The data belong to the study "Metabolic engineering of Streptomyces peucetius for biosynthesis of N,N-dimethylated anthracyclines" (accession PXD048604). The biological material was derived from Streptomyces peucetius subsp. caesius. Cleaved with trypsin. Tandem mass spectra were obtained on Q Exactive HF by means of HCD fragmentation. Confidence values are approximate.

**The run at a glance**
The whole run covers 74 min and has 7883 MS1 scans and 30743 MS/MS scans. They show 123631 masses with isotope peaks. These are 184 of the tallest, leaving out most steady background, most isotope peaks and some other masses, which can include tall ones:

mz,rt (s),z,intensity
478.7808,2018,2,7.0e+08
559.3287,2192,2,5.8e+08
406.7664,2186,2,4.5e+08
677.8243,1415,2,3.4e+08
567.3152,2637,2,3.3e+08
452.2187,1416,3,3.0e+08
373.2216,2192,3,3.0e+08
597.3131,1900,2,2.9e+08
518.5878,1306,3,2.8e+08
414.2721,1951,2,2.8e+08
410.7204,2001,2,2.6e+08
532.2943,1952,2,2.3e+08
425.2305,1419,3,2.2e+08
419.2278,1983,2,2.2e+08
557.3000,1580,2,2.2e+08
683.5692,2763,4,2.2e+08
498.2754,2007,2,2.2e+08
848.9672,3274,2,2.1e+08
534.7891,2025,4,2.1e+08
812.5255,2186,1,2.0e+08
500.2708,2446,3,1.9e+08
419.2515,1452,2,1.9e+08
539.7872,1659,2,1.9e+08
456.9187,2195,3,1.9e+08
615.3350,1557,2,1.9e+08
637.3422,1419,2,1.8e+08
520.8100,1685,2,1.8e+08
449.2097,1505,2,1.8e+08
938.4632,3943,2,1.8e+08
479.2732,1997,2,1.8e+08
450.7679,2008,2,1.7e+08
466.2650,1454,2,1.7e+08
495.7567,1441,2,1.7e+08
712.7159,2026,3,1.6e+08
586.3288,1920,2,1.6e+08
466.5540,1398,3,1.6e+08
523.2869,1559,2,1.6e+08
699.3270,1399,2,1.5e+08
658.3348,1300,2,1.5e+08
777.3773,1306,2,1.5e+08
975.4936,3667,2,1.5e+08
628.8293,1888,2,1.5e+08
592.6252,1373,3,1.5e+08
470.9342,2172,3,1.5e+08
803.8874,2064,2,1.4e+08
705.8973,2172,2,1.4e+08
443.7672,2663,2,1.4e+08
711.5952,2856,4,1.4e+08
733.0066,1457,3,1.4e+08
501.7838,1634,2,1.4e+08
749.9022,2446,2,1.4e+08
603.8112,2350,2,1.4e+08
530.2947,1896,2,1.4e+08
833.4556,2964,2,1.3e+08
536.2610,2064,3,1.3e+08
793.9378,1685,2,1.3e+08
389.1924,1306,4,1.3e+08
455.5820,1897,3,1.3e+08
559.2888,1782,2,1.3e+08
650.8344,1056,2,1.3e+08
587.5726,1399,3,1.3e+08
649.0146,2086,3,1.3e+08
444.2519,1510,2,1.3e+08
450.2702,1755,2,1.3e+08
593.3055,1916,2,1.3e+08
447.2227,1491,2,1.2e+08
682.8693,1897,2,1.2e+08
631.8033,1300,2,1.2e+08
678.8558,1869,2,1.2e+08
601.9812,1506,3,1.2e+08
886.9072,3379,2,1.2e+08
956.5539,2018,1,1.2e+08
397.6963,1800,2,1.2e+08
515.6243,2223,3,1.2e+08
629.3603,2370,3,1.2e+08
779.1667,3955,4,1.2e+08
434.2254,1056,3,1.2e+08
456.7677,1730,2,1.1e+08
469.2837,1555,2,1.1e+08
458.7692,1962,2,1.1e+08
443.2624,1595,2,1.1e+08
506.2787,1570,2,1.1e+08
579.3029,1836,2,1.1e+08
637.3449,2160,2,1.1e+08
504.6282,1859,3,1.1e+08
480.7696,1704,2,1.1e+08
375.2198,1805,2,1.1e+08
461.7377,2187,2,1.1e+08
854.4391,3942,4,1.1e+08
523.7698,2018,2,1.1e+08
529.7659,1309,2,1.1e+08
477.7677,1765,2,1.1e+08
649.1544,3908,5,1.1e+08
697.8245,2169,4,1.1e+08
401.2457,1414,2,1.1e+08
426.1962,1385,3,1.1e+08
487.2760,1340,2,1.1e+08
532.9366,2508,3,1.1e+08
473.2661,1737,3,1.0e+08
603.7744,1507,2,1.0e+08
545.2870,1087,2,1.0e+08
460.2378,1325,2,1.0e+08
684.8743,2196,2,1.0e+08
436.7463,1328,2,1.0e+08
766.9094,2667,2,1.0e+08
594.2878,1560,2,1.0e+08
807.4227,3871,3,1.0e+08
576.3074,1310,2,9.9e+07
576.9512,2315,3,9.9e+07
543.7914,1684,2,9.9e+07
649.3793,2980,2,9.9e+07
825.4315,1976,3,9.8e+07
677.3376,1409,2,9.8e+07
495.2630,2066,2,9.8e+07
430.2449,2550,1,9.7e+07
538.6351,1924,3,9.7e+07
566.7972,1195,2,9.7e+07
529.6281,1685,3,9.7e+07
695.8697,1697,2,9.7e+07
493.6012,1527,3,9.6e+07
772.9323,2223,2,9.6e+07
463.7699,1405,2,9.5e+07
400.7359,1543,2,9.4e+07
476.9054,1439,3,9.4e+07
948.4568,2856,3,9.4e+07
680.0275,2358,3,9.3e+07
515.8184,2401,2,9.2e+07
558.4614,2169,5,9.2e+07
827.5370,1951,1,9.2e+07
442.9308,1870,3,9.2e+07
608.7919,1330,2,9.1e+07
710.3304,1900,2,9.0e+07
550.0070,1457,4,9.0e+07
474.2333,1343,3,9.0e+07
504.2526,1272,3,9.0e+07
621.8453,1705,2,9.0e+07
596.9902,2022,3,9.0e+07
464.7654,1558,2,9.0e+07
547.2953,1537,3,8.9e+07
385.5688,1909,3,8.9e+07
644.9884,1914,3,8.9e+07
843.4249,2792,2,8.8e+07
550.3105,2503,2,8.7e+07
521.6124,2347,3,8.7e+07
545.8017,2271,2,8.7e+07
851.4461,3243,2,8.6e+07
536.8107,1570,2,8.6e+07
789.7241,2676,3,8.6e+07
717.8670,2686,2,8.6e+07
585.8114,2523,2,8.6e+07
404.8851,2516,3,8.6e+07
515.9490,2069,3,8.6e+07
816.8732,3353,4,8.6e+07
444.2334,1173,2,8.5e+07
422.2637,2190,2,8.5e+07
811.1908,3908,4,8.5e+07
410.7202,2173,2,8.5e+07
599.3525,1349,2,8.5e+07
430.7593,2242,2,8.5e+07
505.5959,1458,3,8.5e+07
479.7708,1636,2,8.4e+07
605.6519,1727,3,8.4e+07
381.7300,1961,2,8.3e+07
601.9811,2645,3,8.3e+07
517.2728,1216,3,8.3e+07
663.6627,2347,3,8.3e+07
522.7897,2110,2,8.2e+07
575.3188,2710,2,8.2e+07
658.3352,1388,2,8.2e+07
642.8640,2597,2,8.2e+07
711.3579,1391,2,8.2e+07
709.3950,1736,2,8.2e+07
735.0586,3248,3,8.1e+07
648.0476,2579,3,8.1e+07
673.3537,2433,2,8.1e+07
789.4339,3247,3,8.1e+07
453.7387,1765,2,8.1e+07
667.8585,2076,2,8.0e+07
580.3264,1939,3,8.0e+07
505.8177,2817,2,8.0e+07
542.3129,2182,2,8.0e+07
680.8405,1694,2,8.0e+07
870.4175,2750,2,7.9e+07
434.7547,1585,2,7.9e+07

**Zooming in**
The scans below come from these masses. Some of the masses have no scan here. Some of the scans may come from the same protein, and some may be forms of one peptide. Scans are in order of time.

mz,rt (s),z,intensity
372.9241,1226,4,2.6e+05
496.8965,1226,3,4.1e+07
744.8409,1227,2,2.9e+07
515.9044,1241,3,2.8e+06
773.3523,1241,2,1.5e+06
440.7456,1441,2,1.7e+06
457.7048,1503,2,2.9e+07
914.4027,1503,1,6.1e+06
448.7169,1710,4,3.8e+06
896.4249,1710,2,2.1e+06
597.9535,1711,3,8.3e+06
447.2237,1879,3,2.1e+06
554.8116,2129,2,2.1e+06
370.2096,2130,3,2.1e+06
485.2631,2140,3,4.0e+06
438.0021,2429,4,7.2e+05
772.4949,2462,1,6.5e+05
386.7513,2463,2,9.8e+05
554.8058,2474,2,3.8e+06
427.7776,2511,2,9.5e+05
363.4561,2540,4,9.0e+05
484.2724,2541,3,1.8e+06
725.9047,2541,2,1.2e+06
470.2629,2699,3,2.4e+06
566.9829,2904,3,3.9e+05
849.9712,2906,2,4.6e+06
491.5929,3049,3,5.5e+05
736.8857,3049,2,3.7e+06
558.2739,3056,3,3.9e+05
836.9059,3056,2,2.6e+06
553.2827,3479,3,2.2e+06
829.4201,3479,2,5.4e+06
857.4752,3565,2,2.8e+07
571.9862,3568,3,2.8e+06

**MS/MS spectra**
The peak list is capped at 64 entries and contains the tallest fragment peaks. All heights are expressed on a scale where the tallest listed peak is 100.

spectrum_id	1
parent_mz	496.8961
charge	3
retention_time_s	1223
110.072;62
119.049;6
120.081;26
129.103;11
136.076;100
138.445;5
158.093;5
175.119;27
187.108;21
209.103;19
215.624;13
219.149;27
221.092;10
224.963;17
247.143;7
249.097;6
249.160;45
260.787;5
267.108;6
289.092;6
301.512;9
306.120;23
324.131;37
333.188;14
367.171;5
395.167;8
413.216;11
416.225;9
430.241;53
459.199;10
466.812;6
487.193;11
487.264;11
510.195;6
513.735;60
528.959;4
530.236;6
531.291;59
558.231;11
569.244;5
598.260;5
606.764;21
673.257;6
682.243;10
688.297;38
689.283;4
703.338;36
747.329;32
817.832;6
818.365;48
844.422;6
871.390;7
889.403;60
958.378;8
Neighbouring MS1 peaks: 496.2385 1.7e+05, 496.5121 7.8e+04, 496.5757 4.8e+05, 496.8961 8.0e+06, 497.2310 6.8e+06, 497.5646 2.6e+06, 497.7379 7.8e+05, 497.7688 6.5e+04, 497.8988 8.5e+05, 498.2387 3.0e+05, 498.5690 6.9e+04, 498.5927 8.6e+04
Peptide: IYGEHADGDTPSAR (prob. 99%)
Peak labels: 110.07 H immonium, 136.08 Y immonium, 158.09 y1-17, 175.12 y1, 209.10 int HA, 215.62 y4(2+), 221.09 int YG, 249.10 int EH-18, 249.16 a2, 267.11 int EH, 306.12 int GEH-18, 324.13 int GEH, 333.19 y3, 395.17 int GEHA, 413.22 y4-17, 430.24 y4, 459.20 y13(3+), 487.19 int YGEH, 513.74 y10(2+), 531.29 y5, 569.24 y11-18(2+), 598.26 y12-17(2+), 606.76 y12(2+), 688.30 y13(2+), 703.34 y7, 818.37 y8, 871.39 y9-18, 889.40 y9

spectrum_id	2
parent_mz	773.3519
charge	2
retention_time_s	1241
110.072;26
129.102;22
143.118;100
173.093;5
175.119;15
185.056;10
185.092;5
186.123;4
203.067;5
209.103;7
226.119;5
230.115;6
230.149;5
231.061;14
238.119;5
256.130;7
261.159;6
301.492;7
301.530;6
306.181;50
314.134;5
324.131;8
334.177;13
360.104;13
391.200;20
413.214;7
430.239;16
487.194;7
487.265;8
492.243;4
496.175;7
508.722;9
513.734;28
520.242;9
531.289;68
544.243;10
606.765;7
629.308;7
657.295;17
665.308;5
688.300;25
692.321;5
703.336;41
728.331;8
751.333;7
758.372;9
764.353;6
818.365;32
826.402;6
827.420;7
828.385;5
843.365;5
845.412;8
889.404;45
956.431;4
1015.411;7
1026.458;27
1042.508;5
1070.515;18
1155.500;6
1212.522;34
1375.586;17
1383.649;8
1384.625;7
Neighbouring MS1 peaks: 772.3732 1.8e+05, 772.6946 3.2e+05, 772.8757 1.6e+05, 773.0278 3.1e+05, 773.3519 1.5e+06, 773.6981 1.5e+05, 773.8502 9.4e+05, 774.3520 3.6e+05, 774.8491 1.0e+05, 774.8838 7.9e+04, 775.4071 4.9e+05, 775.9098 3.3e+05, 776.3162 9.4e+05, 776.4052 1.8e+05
Relative to scan 1, the neutral mass is about 57.02 Da heavier. Recurring here: that scan's y4, y5, y7, y8, y9, y10(2+), y12(2+) and y13(2+).
Peptide: [Carbamidomethyl]-IYGEHADGDTPSAR (prob. 85%)
Peak labels: 110.07 H immonium, 143.12 a1, 175.12 y1, 185.09 int PS, 209.10 int HA, 238.12 int PSA-18, 256.13 int PSA, 306.18 a2, 314.13 int DTP, 324.13 int GEH, 334.18 b2, 391.20 b3, 413.21 y4-17, 430.24 y4, 487.19 int YGEH, 492.24 a4, 513.73 y10(2+), 520.24 b4, 531.29 y5, 606.77 y12(2+), 629.31 a5, 657.30 b5, 688.30 y13(2+), 703.34 y7, 728.33 b6, 764.35 p-18(2+), 818.37 y8, 843.37 b7, 889.40 y9, 1015.41 b9, 1026.46 y10, 1155.50 y11, 1212.52 y12, 1375.59 y13

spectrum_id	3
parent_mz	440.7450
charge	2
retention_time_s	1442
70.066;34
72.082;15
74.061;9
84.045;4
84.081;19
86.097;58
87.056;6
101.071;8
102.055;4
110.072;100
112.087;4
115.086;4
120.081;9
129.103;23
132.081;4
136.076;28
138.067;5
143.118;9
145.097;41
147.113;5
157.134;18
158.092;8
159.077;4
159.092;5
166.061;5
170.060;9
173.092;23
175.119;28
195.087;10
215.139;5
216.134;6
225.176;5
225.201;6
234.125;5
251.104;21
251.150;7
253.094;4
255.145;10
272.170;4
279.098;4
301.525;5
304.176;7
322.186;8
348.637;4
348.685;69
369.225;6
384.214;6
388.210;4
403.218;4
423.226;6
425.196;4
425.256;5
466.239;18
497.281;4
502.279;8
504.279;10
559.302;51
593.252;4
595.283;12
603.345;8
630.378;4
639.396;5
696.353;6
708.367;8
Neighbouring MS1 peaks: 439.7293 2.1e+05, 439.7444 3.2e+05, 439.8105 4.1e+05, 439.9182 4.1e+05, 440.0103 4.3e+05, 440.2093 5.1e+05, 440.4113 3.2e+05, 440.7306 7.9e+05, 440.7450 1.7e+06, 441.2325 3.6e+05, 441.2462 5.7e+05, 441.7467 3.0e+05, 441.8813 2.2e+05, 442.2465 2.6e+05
Peptide: ALHGVMPR (prob. 99%)
Peak labels: 70.07 P immonium, 72.08 V immonium, 86.10 L/I immonium, 110.07 H immonium, 112.09 R-17 immonium, 157.13 a2, 158.09 y1-17, 175.12 y1, 195.09 int HG, 251.15 int LH, 255.15 y2-17, 272.17 y2, 304.18 b3-18, 322.19 b3, 348.69 y6(2+), 403.22 y3, 425.20 int HGVM, 502.28 y4, 559.30 y5, 696.35 y6

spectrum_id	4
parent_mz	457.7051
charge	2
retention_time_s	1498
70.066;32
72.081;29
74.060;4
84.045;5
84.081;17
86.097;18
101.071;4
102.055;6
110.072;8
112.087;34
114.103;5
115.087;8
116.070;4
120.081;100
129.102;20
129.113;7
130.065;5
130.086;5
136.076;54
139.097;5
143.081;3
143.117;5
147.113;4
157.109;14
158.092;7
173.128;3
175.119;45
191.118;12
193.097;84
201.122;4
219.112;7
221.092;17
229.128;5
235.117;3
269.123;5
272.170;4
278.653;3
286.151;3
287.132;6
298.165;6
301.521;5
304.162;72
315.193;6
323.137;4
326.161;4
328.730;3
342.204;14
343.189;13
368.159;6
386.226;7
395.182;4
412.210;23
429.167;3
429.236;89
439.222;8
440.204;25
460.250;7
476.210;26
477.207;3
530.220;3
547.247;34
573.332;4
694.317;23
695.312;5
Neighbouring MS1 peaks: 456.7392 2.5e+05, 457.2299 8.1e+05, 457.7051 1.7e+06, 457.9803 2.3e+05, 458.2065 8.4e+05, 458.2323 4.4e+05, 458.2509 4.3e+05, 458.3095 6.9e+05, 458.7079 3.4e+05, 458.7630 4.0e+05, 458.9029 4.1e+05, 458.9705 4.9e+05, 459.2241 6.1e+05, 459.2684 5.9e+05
Peptide: GYFAGDER (prob. 99%)
Peak labels: 84.05 E-18 immonium, 102.06 E immonium, 112.09 R-17 immonium, 120.08 F immonium, 129.11 R immonium, 136.08 Y immonium, 157.11 y1-18, 158.09 y1-17, 175.12 y1, 191.12 int FA-28, 193.10 a2, 219.11 int FA, 221.09 b2, 286.15 y2-18, 287.13 y2-17, 304.16 y2, 368.16 b3, 476.21 y4, 530.22 y5-17, 547.25 y5, 694.32 y6

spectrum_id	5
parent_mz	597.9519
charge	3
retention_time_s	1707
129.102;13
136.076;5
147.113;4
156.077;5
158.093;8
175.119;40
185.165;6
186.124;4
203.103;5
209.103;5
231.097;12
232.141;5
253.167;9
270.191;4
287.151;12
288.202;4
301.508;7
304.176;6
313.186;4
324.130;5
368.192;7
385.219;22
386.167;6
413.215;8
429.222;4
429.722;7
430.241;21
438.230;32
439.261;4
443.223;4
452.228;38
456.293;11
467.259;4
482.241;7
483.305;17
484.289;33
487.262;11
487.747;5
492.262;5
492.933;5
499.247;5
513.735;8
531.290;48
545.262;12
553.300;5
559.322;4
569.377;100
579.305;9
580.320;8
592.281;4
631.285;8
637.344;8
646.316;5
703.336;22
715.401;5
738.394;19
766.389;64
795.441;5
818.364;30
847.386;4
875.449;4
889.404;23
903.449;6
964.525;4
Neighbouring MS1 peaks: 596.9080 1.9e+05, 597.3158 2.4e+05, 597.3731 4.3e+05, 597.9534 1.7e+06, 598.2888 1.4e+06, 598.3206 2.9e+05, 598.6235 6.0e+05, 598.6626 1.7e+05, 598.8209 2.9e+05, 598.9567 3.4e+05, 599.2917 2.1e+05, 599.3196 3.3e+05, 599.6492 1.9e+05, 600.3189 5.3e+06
Against scan 2, this peptide measures about 246.14 Da heavier. Recurring here: that scan's y1, y4, y5, y7, y8, y9 and y10(2+). Moved by the same mass: scan 2's b2 to 580.32 (b4 here), b3 to 637.34 (b5 here), b4 to 766.39 (b6 here), b5 to 903.45 (b7 here).
Peptide: FRIYGEHADGDTPSAR (prob. 99%)
Peak labels: 136.08 Y immonium, 158.09 y1-17, 175.12 y1, 209.10 int HA, 270.19 int RI, 287.15 b2-17, 304.18 b2, 324.13 int GEH, 413.22 y4-17, 430.24 y4, 443.22 b7-18(2+), 452.23 b7(2+), 487.75 b8(2+), 513.74 y10(2+), 531.29 y5, 545.26 b9(2+), 580.32 b4, 592.28 p-17(3+), 631.29 b11(2+), 637.34 b5, 646.32 y6, 703.34 y7, 738.39 a6, 766.39 b6, 818.36 y8, 875.45 a7, 889.40 y9, 903.45 b7

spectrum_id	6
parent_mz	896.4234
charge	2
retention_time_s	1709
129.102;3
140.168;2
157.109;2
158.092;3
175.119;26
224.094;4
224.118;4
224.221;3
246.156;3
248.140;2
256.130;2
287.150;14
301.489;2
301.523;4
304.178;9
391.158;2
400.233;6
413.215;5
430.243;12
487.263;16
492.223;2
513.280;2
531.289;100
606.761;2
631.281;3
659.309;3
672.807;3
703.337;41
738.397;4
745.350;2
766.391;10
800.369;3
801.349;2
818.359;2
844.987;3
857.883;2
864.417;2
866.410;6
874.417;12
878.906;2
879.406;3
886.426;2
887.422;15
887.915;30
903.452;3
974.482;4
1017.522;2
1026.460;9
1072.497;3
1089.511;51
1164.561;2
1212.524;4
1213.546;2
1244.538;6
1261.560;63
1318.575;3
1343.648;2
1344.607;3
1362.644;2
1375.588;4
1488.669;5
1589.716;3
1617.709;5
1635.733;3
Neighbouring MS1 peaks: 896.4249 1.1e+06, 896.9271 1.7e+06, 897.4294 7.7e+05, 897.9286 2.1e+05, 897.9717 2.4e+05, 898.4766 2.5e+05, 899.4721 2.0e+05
The same neutral mass as scan 5, at another charge and at about the same time. Recurring here: that scan's b6, b7, b11(2+), y1, y4, y5, y7 and y8.
Peptide: FRIYGEHADGDTPSAR (prob. 99%)
Peak labels: 157.11 y1-18, 158.09 y1-17, 175.12 y1, 246.16 y2, 256.13 int PSA, 287.15 b2-17, 304.18 b2, 400.23 b3-17, 413.22 y4-17, 430.24 y4, 513.28 y5-18, 531.29 y5, 606.76 y12(2+), 631.28 b11(2+), 672.81 b12-18(2+), 703.34 y7, 738.40 a6, 766.39 b6, 818.36 y8, 886.43 b7-17, 887.42 p-18(2+), 887.92 p-17(2+), 903.45 b7, 974.48 b8, 1026.46 y10, 1089.51 b9, 1212.52 y12, 1244.54 b11-17, 1261.56 b11, 1344.61 b12-18, 1375.59 y13, 1488.67 y14

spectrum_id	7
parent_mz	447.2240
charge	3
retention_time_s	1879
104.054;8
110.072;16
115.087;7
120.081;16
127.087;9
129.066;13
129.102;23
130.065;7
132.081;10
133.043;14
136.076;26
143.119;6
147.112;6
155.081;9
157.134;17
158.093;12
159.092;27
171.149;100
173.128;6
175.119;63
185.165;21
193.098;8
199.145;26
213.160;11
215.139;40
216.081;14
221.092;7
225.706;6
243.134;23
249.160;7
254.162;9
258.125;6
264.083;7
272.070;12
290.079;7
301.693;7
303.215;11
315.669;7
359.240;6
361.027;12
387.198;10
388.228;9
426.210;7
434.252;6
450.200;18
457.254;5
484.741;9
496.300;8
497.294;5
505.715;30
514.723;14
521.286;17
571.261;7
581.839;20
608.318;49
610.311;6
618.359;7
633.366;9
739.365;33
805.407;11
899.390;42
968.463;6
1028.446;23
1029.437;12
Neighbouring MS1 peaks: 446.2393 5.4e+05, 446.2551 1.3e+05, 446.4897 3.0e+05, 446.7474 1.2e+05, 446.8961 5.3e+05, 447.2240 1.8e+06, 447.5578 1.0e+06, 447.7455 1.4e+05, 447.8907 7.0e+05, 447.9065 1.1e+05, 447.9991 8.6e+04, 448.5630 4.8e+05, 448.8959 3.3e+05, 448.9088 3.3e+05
Peptide: VVIEC[Carbamidomethyl]MSSMKR (prob. 99%)
Peak labels: 104.05 M immonium, 133.04 C(cam) immonium, 158.09 y1-17, 171.15 a2, 175.12 y1, 185.17 int VI-28, 199.15 b2, 213.16 int VI, 215.14 int IE-28, 243.13 int IE, 272.07 int EC[Carbamidomethyl]-18, 290.08 int EC[Carbamidomethyl], 303.22 y2, 434.25 y3, 450.20 y7(2+), 505.72 y8-18(2+), 514.72 y8(2+), 521.29 y4, 571.26 y9(2+), 608.32 y5, 739.37 y6, 899.39 y7, 1028.45 y8

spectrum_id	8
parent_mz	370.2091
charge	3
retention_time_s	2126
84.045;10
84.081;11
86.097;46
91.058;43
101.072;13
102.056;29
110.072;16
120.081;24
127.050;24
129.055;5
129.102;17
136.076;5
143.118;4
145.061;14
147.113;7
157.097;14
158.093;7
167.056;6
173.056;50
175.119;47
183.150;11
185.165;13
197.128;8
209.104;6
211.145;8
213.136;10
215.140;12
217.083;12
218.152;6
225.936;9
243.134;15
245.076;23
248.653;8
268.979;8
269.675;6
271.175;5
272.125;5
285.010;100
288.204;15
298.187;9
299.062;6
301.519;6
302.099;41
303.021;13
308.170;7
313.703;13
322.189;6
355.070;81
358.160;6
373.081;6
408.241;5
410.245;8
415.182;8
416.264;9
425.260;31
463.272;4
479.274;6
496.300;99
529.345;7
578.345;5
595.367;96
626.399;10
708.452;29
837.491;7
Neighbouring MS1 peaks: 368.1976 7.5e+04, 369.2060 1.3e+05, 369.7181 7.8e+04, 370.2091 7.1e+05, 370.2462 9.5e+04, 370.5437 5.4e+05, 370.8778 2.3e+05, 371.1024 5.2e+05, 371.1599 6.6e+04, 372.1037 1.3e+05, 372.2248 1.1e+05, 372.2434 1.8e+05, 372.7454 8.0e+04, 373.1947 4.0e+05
Peptide: VGDELVAHLR (prob. 99%)
Peak labels: 84.05 E-18 immonium, 86.10 L/I immonium, 102.06 E immonium, 110.07 H immonium, 129.10 a2, 145.06 int GD-28, 157.10 b2, 158.09 y1-17, 173.06 int GD, 175.12 y1, 209.10 int AH, 213.14 y3(2+), 215.14 int EL-28, 217.08 int DE-28, 243.13 int EL, 245.08 int DE, 248.65 y4(2+), 271.18 y2-17, 272.13 b3, 288.20 y2, 298.19 y5(2+), 302.10 int GDE, 308.17 int VAH, 322.19 int AHL, 358.16 int DEL, 410.25 y7-18(2+), 415.18 int GDEL, 425.26 y3, 479.27 y4-17, 496.30 y4, 578.35 y5-17, 595.37 y5, 708.45 y6, 837.49 y7

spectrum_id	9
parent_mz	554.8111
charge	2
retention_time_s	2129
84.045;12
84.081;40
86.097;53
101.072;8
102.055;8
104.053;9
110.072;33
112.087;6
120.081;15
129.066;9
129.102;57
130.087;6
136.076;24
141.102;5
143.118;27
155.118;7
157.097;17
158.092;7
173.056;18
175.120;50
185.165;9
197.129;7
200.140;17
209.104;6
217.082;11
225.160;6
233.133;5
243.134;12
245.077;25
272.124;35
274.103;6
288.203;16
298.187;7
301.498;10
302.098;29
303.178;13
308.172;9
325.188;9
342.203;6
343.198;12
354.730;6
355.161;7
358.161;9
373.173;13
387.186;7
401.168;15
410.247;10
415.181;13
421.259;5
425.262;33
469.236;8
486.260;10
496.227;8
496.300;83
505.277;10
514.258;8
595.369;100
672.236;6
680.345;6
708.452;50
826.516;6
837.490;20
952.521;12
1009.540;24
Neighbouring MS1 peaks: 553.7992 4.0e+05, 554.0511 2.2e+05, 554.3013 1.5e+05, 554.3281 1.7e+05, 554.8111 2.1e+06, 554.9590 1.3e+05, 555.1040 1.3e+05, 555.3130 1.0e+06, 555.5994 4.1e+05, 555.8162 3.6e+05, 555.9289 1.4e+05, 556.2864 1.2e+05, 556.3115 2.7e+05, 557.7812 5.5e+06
Same neutral mass as scan 8, at another charge and at about the same time. The peaks in common include that scan's y1, y2, y3, y4, y5, y5(2+), y6 and y7.
Peptide: VGDELVAHLR (prob. 99%)
Peak labels: 84.05 E-18 immonium, 86.10 L/I immonium, 102.06 E immonium, 110.07 H immonium, 112.09 R-17 immonium, 129.10 a2, 157.10 b2, 158.09 y1-17, 173.06 int GD, 175.12 y1, 209.10 int AH, 217.08 int DE-28, 243.13 int EL, 245.08 int DE, 272.12 b3, 288.20 y2, 298.19 y5(2+), 302.10 int GDE, 308.17 int VAH, 342.20 int ELV, 354.73 y6(2+), 358.16 int DEL, 373.17 a4, 401.17 b4, 410.25 y7-18(2+), 415.18 int GDEL, 421.26 int LVAH, 425.26 y3, 486.26 a5, 496.30 y4, 505.28 y9(2+), 514.26 b5, 595.37 y5, 708.45 y6, 837.49 y7, 952.52 y8, 1009.54 y9

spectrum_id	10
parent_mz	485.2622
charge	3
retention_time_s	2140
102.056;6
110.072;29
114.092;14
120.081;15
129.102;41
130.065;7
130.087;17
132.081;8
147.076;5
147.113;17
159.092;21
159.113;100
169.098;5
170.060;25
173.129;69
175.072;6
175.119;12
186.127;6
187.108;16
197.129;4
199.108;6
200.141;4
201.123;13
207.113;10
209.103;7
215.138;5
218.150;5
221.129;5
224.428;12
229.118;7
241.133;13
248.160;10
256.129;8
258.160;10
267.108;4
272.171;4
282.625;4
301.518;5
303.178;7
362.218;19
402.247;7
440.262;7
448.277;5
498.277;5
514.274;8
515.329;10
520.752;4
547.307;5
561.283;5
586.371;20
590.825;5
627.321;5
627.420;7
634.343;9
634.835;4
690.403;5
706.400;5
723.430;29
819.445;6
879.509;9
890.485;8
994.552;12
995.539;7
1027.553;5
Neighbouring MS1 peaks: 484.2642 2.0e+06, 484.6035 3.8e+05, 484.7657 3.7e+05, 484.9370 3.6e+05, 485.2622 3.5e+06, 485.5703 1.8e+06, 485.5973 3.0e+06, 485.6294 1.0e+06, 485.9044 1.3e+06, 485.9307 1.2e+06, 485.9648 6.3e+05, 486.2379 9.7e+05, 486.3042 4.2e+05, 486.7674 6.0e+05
Peptide: SVSSVDGVHALVGAR (prob. 90%)
Peak labels: 110.07 H immonium, 147.08 int SS-28, 159.11 a2, 169.10 b2-18, 175.07 int SS, 175.12 y1, 187.11 b2, 209.10 int HA, 256.13 b3-18, 303.18 y3, 362.22 y7(2+), 402.25 y4, 440.26 y9(2+), 515.33 y5, 547.31 y11(2+), 586.37 y6, 590.83 y12(2+), 634.34 y13(2+), 706.40 y7-17, 723.43 y7, 879.51 y9, 994.55 y10

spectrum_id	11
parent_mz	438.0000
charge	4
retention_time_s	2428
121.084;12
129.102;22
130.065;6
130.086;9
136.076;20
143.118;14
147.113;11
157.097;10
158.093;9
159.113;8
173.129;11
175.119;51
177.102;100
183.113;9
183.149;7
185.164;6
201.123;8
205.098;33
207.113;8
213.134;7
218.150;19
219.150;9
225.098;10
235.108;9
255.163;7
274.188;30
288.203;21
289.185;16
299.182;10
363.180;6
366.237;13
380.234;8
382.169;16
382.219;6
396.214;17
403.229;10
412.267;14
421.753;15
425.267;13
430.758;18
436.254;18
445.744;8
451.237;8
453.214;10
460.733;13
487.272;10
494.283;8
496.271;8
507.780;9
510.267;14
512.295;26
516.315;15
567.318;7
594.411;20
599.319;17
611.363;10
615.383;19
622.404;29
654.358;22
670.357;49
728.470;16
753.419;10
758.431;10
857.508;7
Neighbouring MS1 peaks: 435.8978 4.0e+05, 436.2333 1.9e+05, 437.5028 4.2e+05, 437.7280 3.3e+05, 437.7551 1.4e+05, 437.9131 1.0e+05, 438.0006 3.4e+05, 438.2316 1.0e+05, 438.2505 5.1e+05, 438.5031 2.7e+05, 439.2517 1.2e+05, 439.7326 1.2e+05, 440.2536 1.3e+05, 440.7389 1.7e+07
Peptide: AARLPLHTMFVSHLR (prob. 99%)
Peak labels: 158.09 y1-17, 175.12 y1, 213.13 y3(2+), 255.16 b5(2+), 288.20 y2, 299.18 b3, 380.23 b7(2+), 412.27 b4, 421.75 b8-18(2+), 425.27 y3, 430.76 b8(2+), 487.27 b9-18(2+), 494.28 y4-18, 512.30 y4, 594.41 a6, 611.36 y5, 622.40 b6, 758.43 y6

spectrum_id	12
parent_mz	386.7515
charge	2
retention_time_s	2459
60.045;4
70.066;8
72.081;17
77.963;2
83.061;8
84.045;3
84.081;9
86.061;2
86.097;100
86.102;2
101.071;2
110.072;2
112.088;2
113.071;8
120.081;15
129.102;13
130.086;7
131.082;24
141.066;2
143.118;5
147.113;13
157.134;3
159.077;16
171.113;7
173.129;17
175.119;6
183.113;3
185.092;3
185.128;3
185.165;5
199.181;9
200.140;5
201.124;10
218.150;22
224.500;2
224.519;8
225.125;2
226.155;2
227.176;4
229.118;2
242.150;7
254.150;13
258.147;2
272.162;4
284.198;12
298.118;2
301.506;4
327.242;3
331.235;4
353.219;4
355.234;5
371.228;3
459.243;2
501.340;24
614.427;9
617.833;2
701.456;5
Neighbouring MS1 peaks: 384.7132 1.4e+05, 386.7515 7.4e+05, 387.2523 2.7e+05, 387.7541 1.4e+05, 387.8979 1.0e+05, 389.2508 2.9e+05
Peptide: ASLLGLAK (prob. 99%)
Peak labels: 60.05 S immonium, 84.08 K-17 immonium, 86.10 L/I immonium, 129.10 y1-18, 130.09 y1-17, 131.08 a2, 141.07 b2-18, 143.12 int LG-28, 147.11 y1, 157.13 int LA-28, 159.08 b2, 171.11 int LG, 185.13 int LA, 199.18 int LL-28, 200.14 y2-18, 201.12 y2-17, 218.15 y2, 227.18 int LL, 242.15 int GLA, 254.15 b3-18, 272.16 b3, 284.20 int LLG, 331.24 y3, 355.23 int LGLA, 371.23 y4-17, 501.34 y5, 614.43 y6, 701.46 y7

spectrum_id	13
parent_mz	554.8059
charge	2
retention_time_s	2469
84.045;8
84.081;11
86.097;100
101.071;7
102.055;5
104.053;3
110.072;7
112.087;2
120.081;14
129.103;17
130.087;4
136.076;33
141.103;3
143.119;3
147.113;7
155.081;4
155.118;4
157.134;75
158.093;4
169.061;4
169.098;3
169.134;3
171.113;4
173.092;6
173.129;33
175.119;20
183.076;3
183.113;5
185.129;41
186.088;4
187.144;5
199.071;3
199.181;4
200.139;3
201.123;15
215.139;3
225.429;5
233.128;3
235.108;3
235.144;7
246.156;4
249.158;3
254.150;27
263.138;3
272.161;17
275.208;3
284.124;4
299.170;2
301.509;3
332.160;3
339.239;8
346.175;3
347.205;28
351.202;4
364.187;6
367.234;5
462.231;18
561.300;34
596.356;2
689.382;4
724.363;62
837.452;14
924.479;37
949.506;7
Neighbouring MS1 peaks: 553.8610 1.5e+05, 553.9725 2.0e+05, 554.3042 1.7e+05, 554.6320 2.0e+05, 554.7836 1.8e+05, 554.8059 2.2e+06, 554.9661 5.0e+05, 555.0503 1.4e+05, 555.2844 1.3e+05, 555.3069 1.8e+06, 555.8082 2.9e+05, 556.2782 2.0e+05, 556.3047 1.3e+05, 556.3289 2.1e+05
Peptide: ALSLYVDTAR (prob. 99%)
Peak labels: 86.10 L/I immonium, 112.09 R-17 immonium, 136.08 Y immonium, 155.08 int TA-18, 157.13 a2, 158.09 y1-17, 173.09 int TA, 173.13 int LS-28, 175.12 y1, 183.11 int LS-18, 185.13 b2, 201.12 int LS, 235.14 int YV-28, 246.16 y2, 254.15 b3-18, 263.14 int YV, 272.16 b3, 346.18 int SLY-18, 347.21 y3, 364.19 int SLY, 367.23 b4-18, 462.23 y4, 561.30 y5, 724.36 y6, 837.45 y7, 924.48 y8

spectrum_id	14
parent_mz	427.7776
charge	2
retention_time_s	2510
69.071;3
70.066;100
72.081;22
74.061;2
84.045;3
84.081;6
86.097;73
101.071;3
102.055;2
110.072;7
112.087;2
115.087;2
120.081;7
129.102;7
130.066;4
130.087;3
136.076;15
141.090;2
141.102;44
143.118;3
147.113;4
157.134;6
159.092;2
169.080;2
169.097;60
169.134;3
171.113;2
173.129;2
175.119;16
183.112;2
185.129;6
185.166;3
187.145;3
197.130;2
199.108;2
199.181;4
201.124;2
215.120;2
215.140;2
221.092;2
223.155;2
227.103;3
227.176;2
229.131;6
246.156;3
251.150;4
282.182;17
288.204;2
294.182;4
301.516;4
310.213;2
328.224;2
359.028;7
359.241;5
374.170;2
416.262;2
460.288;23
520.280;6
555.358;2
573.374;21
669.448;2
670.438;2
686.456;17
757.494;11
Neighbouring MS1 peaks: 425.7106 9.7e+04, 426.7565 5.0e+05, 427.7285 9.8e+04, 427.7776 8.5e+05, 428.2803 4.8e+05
Peptide: PALLTIAR (prob. 99%)
Peak labels: 70.07 P immonium, 74.06 T immonium, 86.10 L/I immonium, 112.09 R-17 immonium, 141.10 a2, 157.13 int AL-28, 169.10 b2, 175.12 y1, 185.13 int AL, 187.15 int LT-28, 197.13 int LT-18, 199.18 int LL-28, 215.14 int LT, 227.18 int LL, 229.13 y2-17, 246.16 y2, 282.18 b3, 310.21 int LLT-18, 328.22 int LLT, 359.24 y3, 460.29 y4, 555.36 y5-18, 573.37 y5, 686.46 y6, 757.49 y7

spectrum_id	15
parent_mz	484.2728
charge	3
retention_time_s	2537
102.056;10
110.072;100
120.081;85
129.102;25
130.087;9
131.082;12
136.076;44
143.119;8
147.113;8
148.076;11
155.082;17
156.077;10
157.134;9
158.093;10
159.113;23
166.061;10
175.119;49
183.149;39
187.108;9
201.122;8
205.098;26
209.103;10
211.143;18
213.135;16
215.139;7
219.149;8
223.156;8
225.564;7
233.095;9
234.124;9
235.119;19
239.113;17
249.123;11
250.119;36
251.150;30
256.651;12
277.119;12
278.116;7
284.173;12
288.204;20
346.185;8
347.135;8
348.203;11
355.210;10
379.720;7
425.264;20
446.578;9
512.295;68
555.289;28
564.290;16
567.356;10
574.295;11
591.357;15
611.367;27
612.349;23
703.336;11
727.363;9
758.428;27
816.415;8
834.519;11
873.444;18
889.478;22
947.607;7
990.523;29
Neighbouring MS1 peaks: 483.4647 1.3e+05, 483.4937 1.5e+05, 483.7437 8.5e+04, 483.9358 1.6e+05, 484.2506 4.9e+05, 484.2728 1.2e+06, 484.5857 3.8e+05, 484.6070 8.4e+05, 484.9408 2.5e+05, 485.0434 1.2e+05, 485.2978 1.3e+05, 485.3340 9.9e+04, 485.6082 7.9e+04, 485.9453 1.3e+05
Against scan 11, this peptide measures about 298.17 Da lighter. Recurring here: that scan's y1, y2, y3, y3(2+), y4, y5 and y6.
Peptide: LPLHTMFVSHLR (prob. 99%)
Peak labels: 110.07 H immonium, 120.08 F immonium, 158.09 y1-17, 159.11 int VS-28, 175.12 y1, 183.15 a2, 187.11 int VS, 211.14 b2, 213.14 y3(2+), 223.16 int LH-28, 233.10 int TM, 239.11 int HT, 251.15 int LH, 256.65 y4(2+), 288.20 y2, 348.20 int PLH, 379.72 y6(2+), 425.26 y3, 446.58 y11(3+), 512.30 y4, 555.29 y9-18(2+), 564.29 y9(2+), 611.37 y5, 727.36 int PLHTMF, 758.43 y6, 889.48 y7, 990.52 y8

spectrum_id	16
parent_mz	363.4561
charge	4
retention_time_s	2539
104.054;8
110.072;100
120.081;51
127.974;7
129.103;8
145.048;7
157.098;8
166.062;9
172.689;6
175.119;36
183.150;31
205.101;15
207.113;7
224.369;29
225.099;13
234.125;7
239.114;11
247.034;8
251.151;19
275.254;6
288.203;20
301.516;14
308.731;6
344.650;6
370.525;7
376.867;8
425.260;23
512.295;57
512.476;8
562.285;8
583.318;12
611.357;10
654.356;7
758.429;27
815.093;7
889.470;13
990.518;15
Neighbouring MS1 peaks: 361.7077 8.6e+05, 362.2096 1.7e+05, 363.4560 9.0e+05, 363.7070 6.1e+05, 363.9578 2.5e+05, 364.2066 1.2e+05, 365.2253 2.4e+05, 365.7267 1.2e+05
The same neutral mass as scan 15, in a different charge state and at about the same time. Shared peaks include that scan's y1, y2, y3, y4, y5, y6, y7 and y8.
Peptide: LPLHTMFVSHLR (prob. 99%)
Peak labels: 104.05 M immonium, 110.07 H immonium, 120.08 F immonium, 175.12 y1, 183.15 a2, 225.10 int SH, 239.11 int HT, 251.15 int LH, 288.20 y2, 425.26 y3, 512.30 y4, 611.36 y5, 758.43 y6, 889.47 y7, 990.52 y8

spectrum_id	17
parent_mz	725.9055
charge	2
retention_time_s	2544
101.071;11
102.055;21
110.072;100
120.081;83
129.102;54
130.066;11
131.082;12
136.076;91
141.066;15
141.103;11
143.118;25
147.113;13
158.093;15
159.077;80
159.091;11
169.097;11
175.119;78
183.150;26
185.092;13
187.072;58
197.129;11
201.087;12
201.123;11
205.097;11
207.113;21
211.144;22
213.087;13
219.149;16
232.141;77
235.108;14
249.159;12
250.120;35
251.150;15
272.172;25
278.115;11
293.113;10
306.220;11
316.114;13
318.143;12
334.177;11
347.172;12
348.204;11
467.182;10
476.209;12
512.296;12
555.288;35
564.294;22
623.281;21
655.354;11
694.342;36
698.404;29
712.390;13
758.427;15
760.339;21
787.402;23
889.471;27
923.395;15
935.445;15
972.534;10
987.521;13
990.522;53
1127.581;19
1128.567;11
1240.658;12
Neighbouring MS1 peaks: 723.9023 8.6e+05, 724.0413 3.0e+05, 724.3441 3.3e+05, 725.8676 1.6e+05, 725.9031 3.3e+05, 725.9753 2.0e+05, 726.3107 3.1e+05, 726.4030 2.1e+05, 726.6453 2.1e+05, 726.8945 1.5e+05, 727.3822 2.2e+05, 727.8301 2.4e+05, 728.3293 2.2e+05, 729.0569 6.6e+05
Same neutral mass as scan 15, in a different charge state and at about the same time. Shared peaks include scan 15's b2, y1, y4, y6, y7, y8 and y9(2+).
Peptide: LPLHTMFVSHLR (prob. 99%)
Peak labels: 110.07 H immonium, 120.08 F immonium, 158.09 y1-17, 175.12 y1, 183.15 a2, 211.14 b2, 306.22 b3-18, 334.18 int FVS, 348.20 int PLH, 512.30 y4, 555.29 y9-18(2+), 564.29 y9(2+), 758.43 y6, 889.47 y7, 990.52 y8, 1127.58 y9, 1240.66 y10

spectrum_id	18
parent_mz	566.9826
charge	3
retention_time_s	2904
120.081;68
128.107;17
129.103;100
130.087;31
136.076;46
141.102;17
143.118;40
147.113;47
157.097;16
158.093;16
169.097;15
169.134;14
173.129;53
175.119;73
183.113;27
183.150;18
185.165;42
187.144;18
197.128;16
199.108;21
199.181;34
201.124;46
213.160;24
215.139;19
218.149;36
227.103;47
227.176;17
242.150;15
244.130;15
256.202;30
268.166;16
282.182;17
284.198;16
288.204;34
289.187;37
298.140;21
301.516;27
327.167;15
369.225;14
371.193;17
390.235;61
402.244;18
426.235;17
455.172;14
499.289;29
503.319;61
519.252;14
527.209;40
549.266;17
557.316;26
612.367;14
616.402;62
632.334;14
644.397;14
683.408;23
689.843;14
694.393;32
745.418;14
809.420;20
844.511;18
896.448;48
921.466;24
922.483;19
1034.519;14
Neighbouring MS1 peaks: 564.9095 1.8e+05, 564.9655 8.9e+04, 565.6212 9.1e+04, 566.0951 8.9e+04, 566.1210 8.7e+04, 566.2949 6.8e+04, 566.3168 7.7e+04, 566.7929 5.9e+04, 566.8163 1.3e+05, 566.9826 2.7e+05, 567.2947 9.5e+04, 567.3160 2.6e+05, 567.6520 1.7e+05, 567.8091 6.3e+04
Peptide: VTVGSPEANDLLITAAK (prob. 99%)
Peak labels: 129.10 y1-18, 130.09 y1-17, 147.11 y1, 173.13 a2, 183.11 b2-18, 201.12 b2, 218.15 y2, 244.13 int VGS, 282.18 b3-18, 289.19 y3, 298.14 int PEA, 390.24 y4, 426.24 b5-18, 503.32 y5, 527.21 int PEAND, 616.40 y6, 844.51 y8

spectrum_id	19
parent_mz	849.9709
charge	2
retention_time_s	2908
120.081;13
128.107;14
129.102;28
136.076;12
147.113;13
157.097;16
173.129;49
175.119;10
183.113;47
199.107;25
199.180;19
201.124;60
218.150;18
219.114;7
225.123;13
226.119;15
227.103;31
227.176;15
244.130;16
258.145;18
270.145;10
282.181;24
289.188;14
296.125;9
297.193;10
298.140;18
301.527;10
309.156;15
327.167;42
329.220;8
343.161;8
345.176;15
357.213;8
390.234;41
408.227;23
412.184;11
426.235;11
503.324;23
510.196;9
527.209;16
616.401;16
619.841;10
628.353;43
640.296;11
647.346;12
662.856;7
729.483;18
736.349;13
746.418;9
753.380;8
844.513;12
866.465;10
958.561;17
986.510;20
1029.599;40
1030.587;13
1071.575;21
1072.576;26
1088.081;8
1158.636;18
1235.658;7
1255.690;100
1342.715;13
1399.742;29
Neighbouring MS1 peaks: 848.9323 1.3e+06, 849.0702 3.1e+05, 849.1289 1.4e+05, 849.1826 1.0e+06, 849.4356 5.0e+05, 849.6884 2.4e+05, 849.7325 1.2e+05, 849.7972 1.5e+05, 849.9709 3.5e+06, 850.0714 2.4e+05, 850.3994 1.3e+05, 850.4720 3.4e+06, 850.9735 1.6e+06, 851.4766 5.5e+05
Same neutral mass as scan 18, at another charge and at about the same time. Shared peaks include that scan's b2, y1, y2, y3, y4, y5, y6 and y8.
Peptide: VTVGSPEANDLLITAAK (prob. 99%)
Peak labels: 129.10 y1-18, 147.11 y1, 157.10 int VG, 173.13 a2, 183.11 b2-18, 199.11 int PE-28, 199.18 int LL-28, 201.12 b2, 218.15 y2, 226.12 int VGS-18, 227.10 int PE, 227.18 int LL, 244.13 int VGS, 258.15 int TVG, 282.18 b3-18, 289.19 y3, 298.14 int PEA, 329.22 a4, 343.16 int NDL, 345.18 int TVGS, 357.21 b4, 390.23 y4, 412.18 int PEAN, 426.24 b5-18, 503.32 y5, 527.21 int PEAND, 616.40 y6, 619.84 y12-17(2+), 628.35 y12(2+), 640.30 int PEANDL, 662.86 y13-18(2+), 729.48 y7, 844.51 y8, 958.56 y9, 1029.60 y10, 1158.64 y11, 1255.69 y12, 1342.72 y13, 1399.74 y14

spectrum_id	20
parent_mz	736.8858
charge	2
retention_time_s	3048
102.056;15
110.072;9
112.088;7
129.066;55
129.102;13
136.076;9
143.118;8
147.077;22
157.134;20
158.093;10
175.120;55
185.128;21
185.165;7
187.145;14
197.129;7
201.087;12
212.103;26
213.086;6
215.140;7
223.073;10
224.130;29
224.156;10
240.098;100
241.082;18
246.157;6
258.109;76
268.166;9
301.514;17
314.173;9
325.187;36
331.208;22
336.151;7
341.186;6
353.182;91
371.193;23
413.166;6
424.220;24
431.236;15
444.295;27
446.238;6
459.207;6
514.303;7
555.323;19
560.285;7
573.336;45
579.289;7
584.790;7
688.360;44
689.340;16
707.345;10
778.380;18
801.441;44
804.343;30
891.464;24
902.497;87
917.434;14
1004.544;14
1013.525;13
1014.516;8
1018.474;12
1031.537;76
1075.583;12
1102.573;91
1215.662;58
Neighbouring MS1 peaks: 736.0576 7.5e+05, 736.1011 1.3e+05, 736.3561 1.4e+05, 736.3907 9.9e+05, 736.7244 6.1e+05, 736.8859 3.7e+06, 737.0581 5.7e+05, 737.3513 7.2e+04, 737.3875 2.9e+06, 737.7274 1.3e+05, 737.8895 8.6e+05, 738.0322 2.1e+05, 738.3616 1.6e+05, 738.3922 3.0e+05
Peptide: EQLAETLDEIGVR (prob. 99%)
Peak labels: 102.06 a1, 112.09 R-17 immonium, 157.13 int LA-28, 158.09 y1-17, 175.12 y1, 185.13 int LA, 187.15 int TL-28, 197.13 int TL-18, 201.09 int AE, 215.14 int TL, 240.10 b2-18, 241.08 b2-17, 258.11 b2, 314.17 int LAE, 331.21 y3, 353.18 b3-18, 371.19 b3, 424.22 b4-18, 444.30 y4, 459.21 int ETLD, 555.32 y5-18, 573.34 y5, 688.36 y6, 801.44 y7, 902.50 y8, 1013.53 y9-18, 1014.52 y9-17, 1031.54 y9, 1102.57 y10, 1215.66 y11

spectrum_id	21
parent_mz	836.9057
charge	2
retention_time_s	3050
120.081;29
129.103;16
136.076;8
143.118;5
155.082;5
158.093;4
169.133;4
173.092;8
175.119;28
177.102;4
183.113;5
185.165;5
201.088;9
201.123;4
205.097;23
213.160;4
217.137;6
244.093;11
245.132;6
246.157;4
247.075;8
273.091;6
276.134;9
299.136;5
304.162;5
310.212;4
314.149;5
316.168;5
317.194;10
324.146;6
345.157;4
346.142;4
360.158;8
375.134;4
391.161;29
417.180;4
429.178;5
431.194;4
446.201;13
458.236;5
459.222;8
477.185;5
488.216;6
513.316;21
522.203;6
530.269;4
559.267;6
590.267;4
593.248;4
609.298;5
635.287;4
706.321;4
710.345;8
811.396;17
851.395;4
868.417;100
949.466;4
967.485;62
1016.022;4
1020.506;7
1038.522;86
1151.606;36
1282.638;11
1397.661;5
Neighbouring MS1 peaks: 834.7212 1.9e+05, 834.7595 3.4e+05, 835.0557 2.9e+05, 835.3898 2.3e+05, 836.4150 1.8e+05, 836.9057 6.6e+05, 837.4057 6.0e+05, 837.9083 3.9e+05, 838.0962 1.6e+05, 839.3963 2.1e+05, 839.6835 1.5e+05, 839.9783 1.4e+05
Peptide: FGADMLAVGTTYEAAR (prob. 99%)
Peak labels: 120.08 F immonium, 136.08 Y immonium, 158.09 y1-17, 173.09 int EA-28, 175.12 y1, 177.10 a2, 201.09 int EA, 205.10 b2, 217.14 int ML-28, 244.09 int GAD, 245.13 int ML, 246.16 y2, 247.08 int DM, 276.13 b3, 316.17 int MLA, 317.19 y3, 360.16 int DML, 375.13 int GADM, 391.16 b4, 431.19 int ADML, 522.20 b5, 609.30 y5, 635.29 b6, 706.32 b7, 710.35 y6, 811.40 y7, 851.40 y8-17, 868.42 y8, 949.47 y9-18, 967.49 y9, 1020.51 y10-18, 1038.52 y10, 1151.61 y11, 1282.64 y12, 1397.66 y13

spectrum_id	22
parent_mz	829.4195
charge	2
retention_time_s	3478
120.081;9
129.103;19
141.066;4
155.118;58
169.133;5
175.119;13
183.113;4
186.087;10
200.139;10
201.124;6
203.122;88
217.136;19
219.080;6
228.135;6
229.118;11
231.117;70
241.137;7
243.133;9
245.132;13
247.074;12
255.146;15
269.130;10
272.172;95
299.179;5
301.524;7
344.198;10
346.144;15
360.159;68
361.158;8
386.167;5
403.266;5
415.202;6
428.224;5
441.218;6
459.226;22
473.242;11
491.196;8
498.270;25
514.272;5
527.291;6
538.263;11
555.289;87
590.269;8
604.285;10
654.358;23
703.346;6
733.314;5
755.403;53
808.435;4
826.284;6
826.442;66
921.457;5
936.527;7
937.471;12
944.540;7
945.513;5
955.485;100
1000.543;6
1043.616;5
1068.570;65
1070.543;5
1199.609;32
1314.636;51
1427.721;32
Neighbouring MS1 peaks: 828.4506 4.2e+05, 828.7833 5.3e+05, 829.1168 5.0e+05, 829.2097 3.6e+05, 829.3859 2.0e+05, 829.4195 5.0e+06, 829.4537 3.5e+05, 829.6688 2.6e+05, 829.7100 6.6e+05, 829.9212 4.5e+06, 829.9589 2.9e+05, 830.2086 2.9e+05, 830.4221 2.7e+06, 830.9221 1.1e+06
Peptide: VMLDMLEATVGPEPR (prob. 99%)
Peak labels: 175.12 y1, 183.11 int TV-18, 201.12 int TV, 203.12 a2, 217.14 int ML-28, 219.08 int DM-28, 229.12 int LD, 231.12 b2, 243.13 int LE, 245.13 int ML, 247.07 int DM, 255.15 y2-17, 272.17 y2, 344.20 b3, 360.16 int MLD, 441.22 b4-18, 459.23 b4, 473.24 int LDML, 491.20 int MLDM, 498.27 y4, 538.26 y5-17, 555.29 y5, 590.27 b5, 654.36 y6, 703.35 b6, 755.40 y7, 808.44 y8-18, 826.44 y8, 937.47 y9-18, 955.49 y9, 1068.57 y10, 1199.61 y11, 1314.64 y12, 1427.72 y13

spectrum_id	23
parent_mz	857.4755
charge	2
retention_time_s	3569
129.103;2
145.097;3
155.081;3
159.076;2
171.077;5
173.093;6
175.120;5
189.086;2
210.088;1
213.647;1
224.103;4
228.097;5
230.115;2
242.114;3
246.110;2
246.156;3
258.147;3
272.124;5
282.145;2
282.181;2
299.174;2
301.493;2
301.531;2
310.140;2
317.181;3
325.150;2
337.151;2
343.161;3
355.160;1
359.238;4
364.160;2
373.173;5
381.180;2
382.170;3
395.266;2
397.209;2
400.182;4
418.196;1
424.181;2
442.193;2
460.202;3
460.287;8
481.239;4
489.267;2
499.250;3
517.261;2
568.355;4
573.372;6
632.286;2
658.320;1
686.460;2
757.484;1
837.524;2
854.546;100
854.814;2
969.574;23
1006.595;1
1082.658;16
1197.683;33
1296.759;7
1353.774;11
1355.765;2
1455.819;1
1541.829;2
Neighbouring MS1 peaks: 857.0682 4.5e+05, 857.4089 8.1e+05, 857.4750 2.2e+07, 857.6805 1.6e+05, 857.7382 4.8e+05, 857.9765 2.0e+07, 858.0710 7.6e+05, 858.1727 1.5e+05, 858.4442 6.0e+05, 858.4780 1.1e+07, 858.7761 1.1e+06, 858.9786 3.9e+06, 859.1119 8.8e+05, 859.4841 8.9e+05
Relative to scan 14, the neutral mass is about 859.40 Da heavier. The peaks in common include that scan's y1, y2, y3, y4, y5, y6 and y7.
Peptide: ATSTGVDLDPALLTIAR (prob. 99%)
Peak labels: 145.10 a2, 155.08 b2-18, 159.08 int TG, 171.08 int TS-18, 173.09 b2, 175.12 y1, 189.09 int TS, 228.10 int STG-18, 242.11 b3-18, 246.11 int STG, 246.16 y2, 258.15 int TGV, 272.12 int GVD, 282.18 int PAL, 343.16 b4-18, 359.24 y3, 373.17 int TGVD, 395.27 int PALL, 397.21 int LDPA, 400.18 b5-18, 418.20 b5, 460.29 y4, 489.27 a6, 499.25 b6-18, 517.26 b6, 573.37 y5, 632.29 b7, 686.46 y6, 757.48 y7, 837.52 y8-17, 854.55 y8, 969.57 y9, 1082.66 y10, 1197.68 y11, 1296.76 y12, 1353.77 y13, 1541.83 y15

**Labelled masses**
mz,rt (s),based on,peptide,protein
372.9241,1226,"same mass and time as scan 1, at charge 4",IYGEHADGDTPSAR,Class I SAM-dependent methyltransferase (A0ABY6II33)
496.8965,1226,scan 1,IYGEHADGDTPSAR,Class I SAM-dependent methyltransferase (A0ABY6II33)
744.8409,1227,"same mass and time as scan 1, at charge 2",IYGEHADGDTPSAR,Class I SAM-dependent methyltransferase (A0ABY6II33)
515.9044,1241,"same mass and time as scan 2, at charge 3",[Carbamidomethyl]-IYGEHADGDTPSAR,Class I SAM-dependent methyltransferase (A0ABY6II33)
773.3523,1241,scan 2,[Carbamidomethyl]-IYGEHADGDTPSAR,Class I SAM-dependent methyltransferase (A0ABY6II33)
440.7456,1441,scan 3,ALHGVMPR,Alanine racemase (A0ABY6IC14)
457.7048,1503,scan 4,GYFAGDER,Class I SAM-dependent methyltransferase (A0ABY6II33)
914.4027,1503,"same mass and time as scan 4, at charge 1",GYFAGDER,Class I SAM-dependent methyltransferase (A0ABY6II33)
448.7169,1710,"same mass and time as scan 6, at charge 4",FRIYGEHADGDTPSAR,Class I SAM-dependent methyltransferase (A0ABY6II33)
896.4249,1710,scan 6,FRIYGEHADGDTPSAR,Class I SAM-dependent methyltransferase (A0ABY6II33)
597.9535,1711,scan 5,FRIYGEHADGDTPSAR,Class I SAM-dependent methyltransferase (A0ABY6II33)
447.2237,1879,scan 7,VVIEC[Carbamidomethyl]MSSMKR,Alanine racemase (A0ABY6IC14)
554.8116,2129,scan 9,VGDELVAHLR,Alanine racemase (A0ABY6IC14)
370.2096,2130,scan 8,VGDELVAHLR,Alanine racemase (A0ABY6IC14)
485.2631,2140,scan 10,SVSSVDGVHALVGAR,Alanine racemase (A0ABY6IC14)
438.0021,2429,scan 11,AARLPLHTMFVSHLR,Alanine racemase (A0ABY6IC14)
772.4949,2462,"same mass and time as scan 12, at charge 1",ASLLGLAK,-
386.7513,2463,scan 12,ASLLGLAK,-
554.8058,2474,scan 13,ALSLYVDTAR,Alanine racemase (A0ABY6IC14)
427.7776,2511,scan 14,PALLTIAR,Class I SAM-dependent methyltransferase (A0ABY6II33)
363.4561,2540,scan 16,LPLHTMFVSHLR,Alanine racemase (A0ABY6IC14)
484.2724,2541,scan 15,LPLHTMFVSHLR,Alanine racemase (A0ABY6IC14)
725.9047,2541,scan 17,LPLHTMFVSHLR,Alanine racemase (A0ABY6IC14)
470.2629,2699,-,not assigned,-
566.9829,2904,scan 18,VTVGSPEANDLLITAAK,-
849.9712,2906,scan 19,VTVGSPEANDLLITAAK,-
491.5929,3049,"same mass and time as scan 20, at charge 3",EQLAETLDEIGVR,-
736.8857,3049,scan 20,EQLAETLDEIGVR,-
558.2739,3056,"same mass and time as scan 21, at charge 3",FGADMLAVGTTYEAAR,Alanine racemase (A0ABY6IC14)
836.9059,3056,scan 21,FGADMLAVGTTYEAAR,Alanine racemase (A0ABY6IC14)
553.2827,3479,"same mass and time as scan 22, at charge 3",VMLDMLEATVGPEPR,Class I SAM-dependent methyltransferase (A0ABY6II33)
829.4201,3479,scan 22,VMLDMLEATVGPEPR,Class I SAM-dependent methyltransferase (A0ABY6II33)
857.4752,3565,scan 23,ATSTGVDLDPALLTIAR,Class I SAM-dependent methyltransferase (A0ABY6II33)
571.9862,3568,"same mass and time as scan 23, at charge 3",ATSTGVDLDPALLTIAR,Class I SAM-dependent methyltransferase (A0ABY6II33)

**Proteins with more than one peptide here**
- Scans 1, 2, 4, 5, 6, 14, 22 and 23: 6 peptides of Class I SAM-dependent methyltransferase (OGH68_24605, A0ABY6II33). These scans cover residues 10-24, 46-70 and 184-199 of its 229 residues.
- Scans 3, 7, 8, 9, 10, 11, 13, 15, 16, 17 and 21: 8 peptides of Alanine racemase (OGH68_18520, A0ABY6IC14). These scans cover residues 2-11, 49-64, 95-120, 170-184, 265-272 and 322-331 of its 343 residues.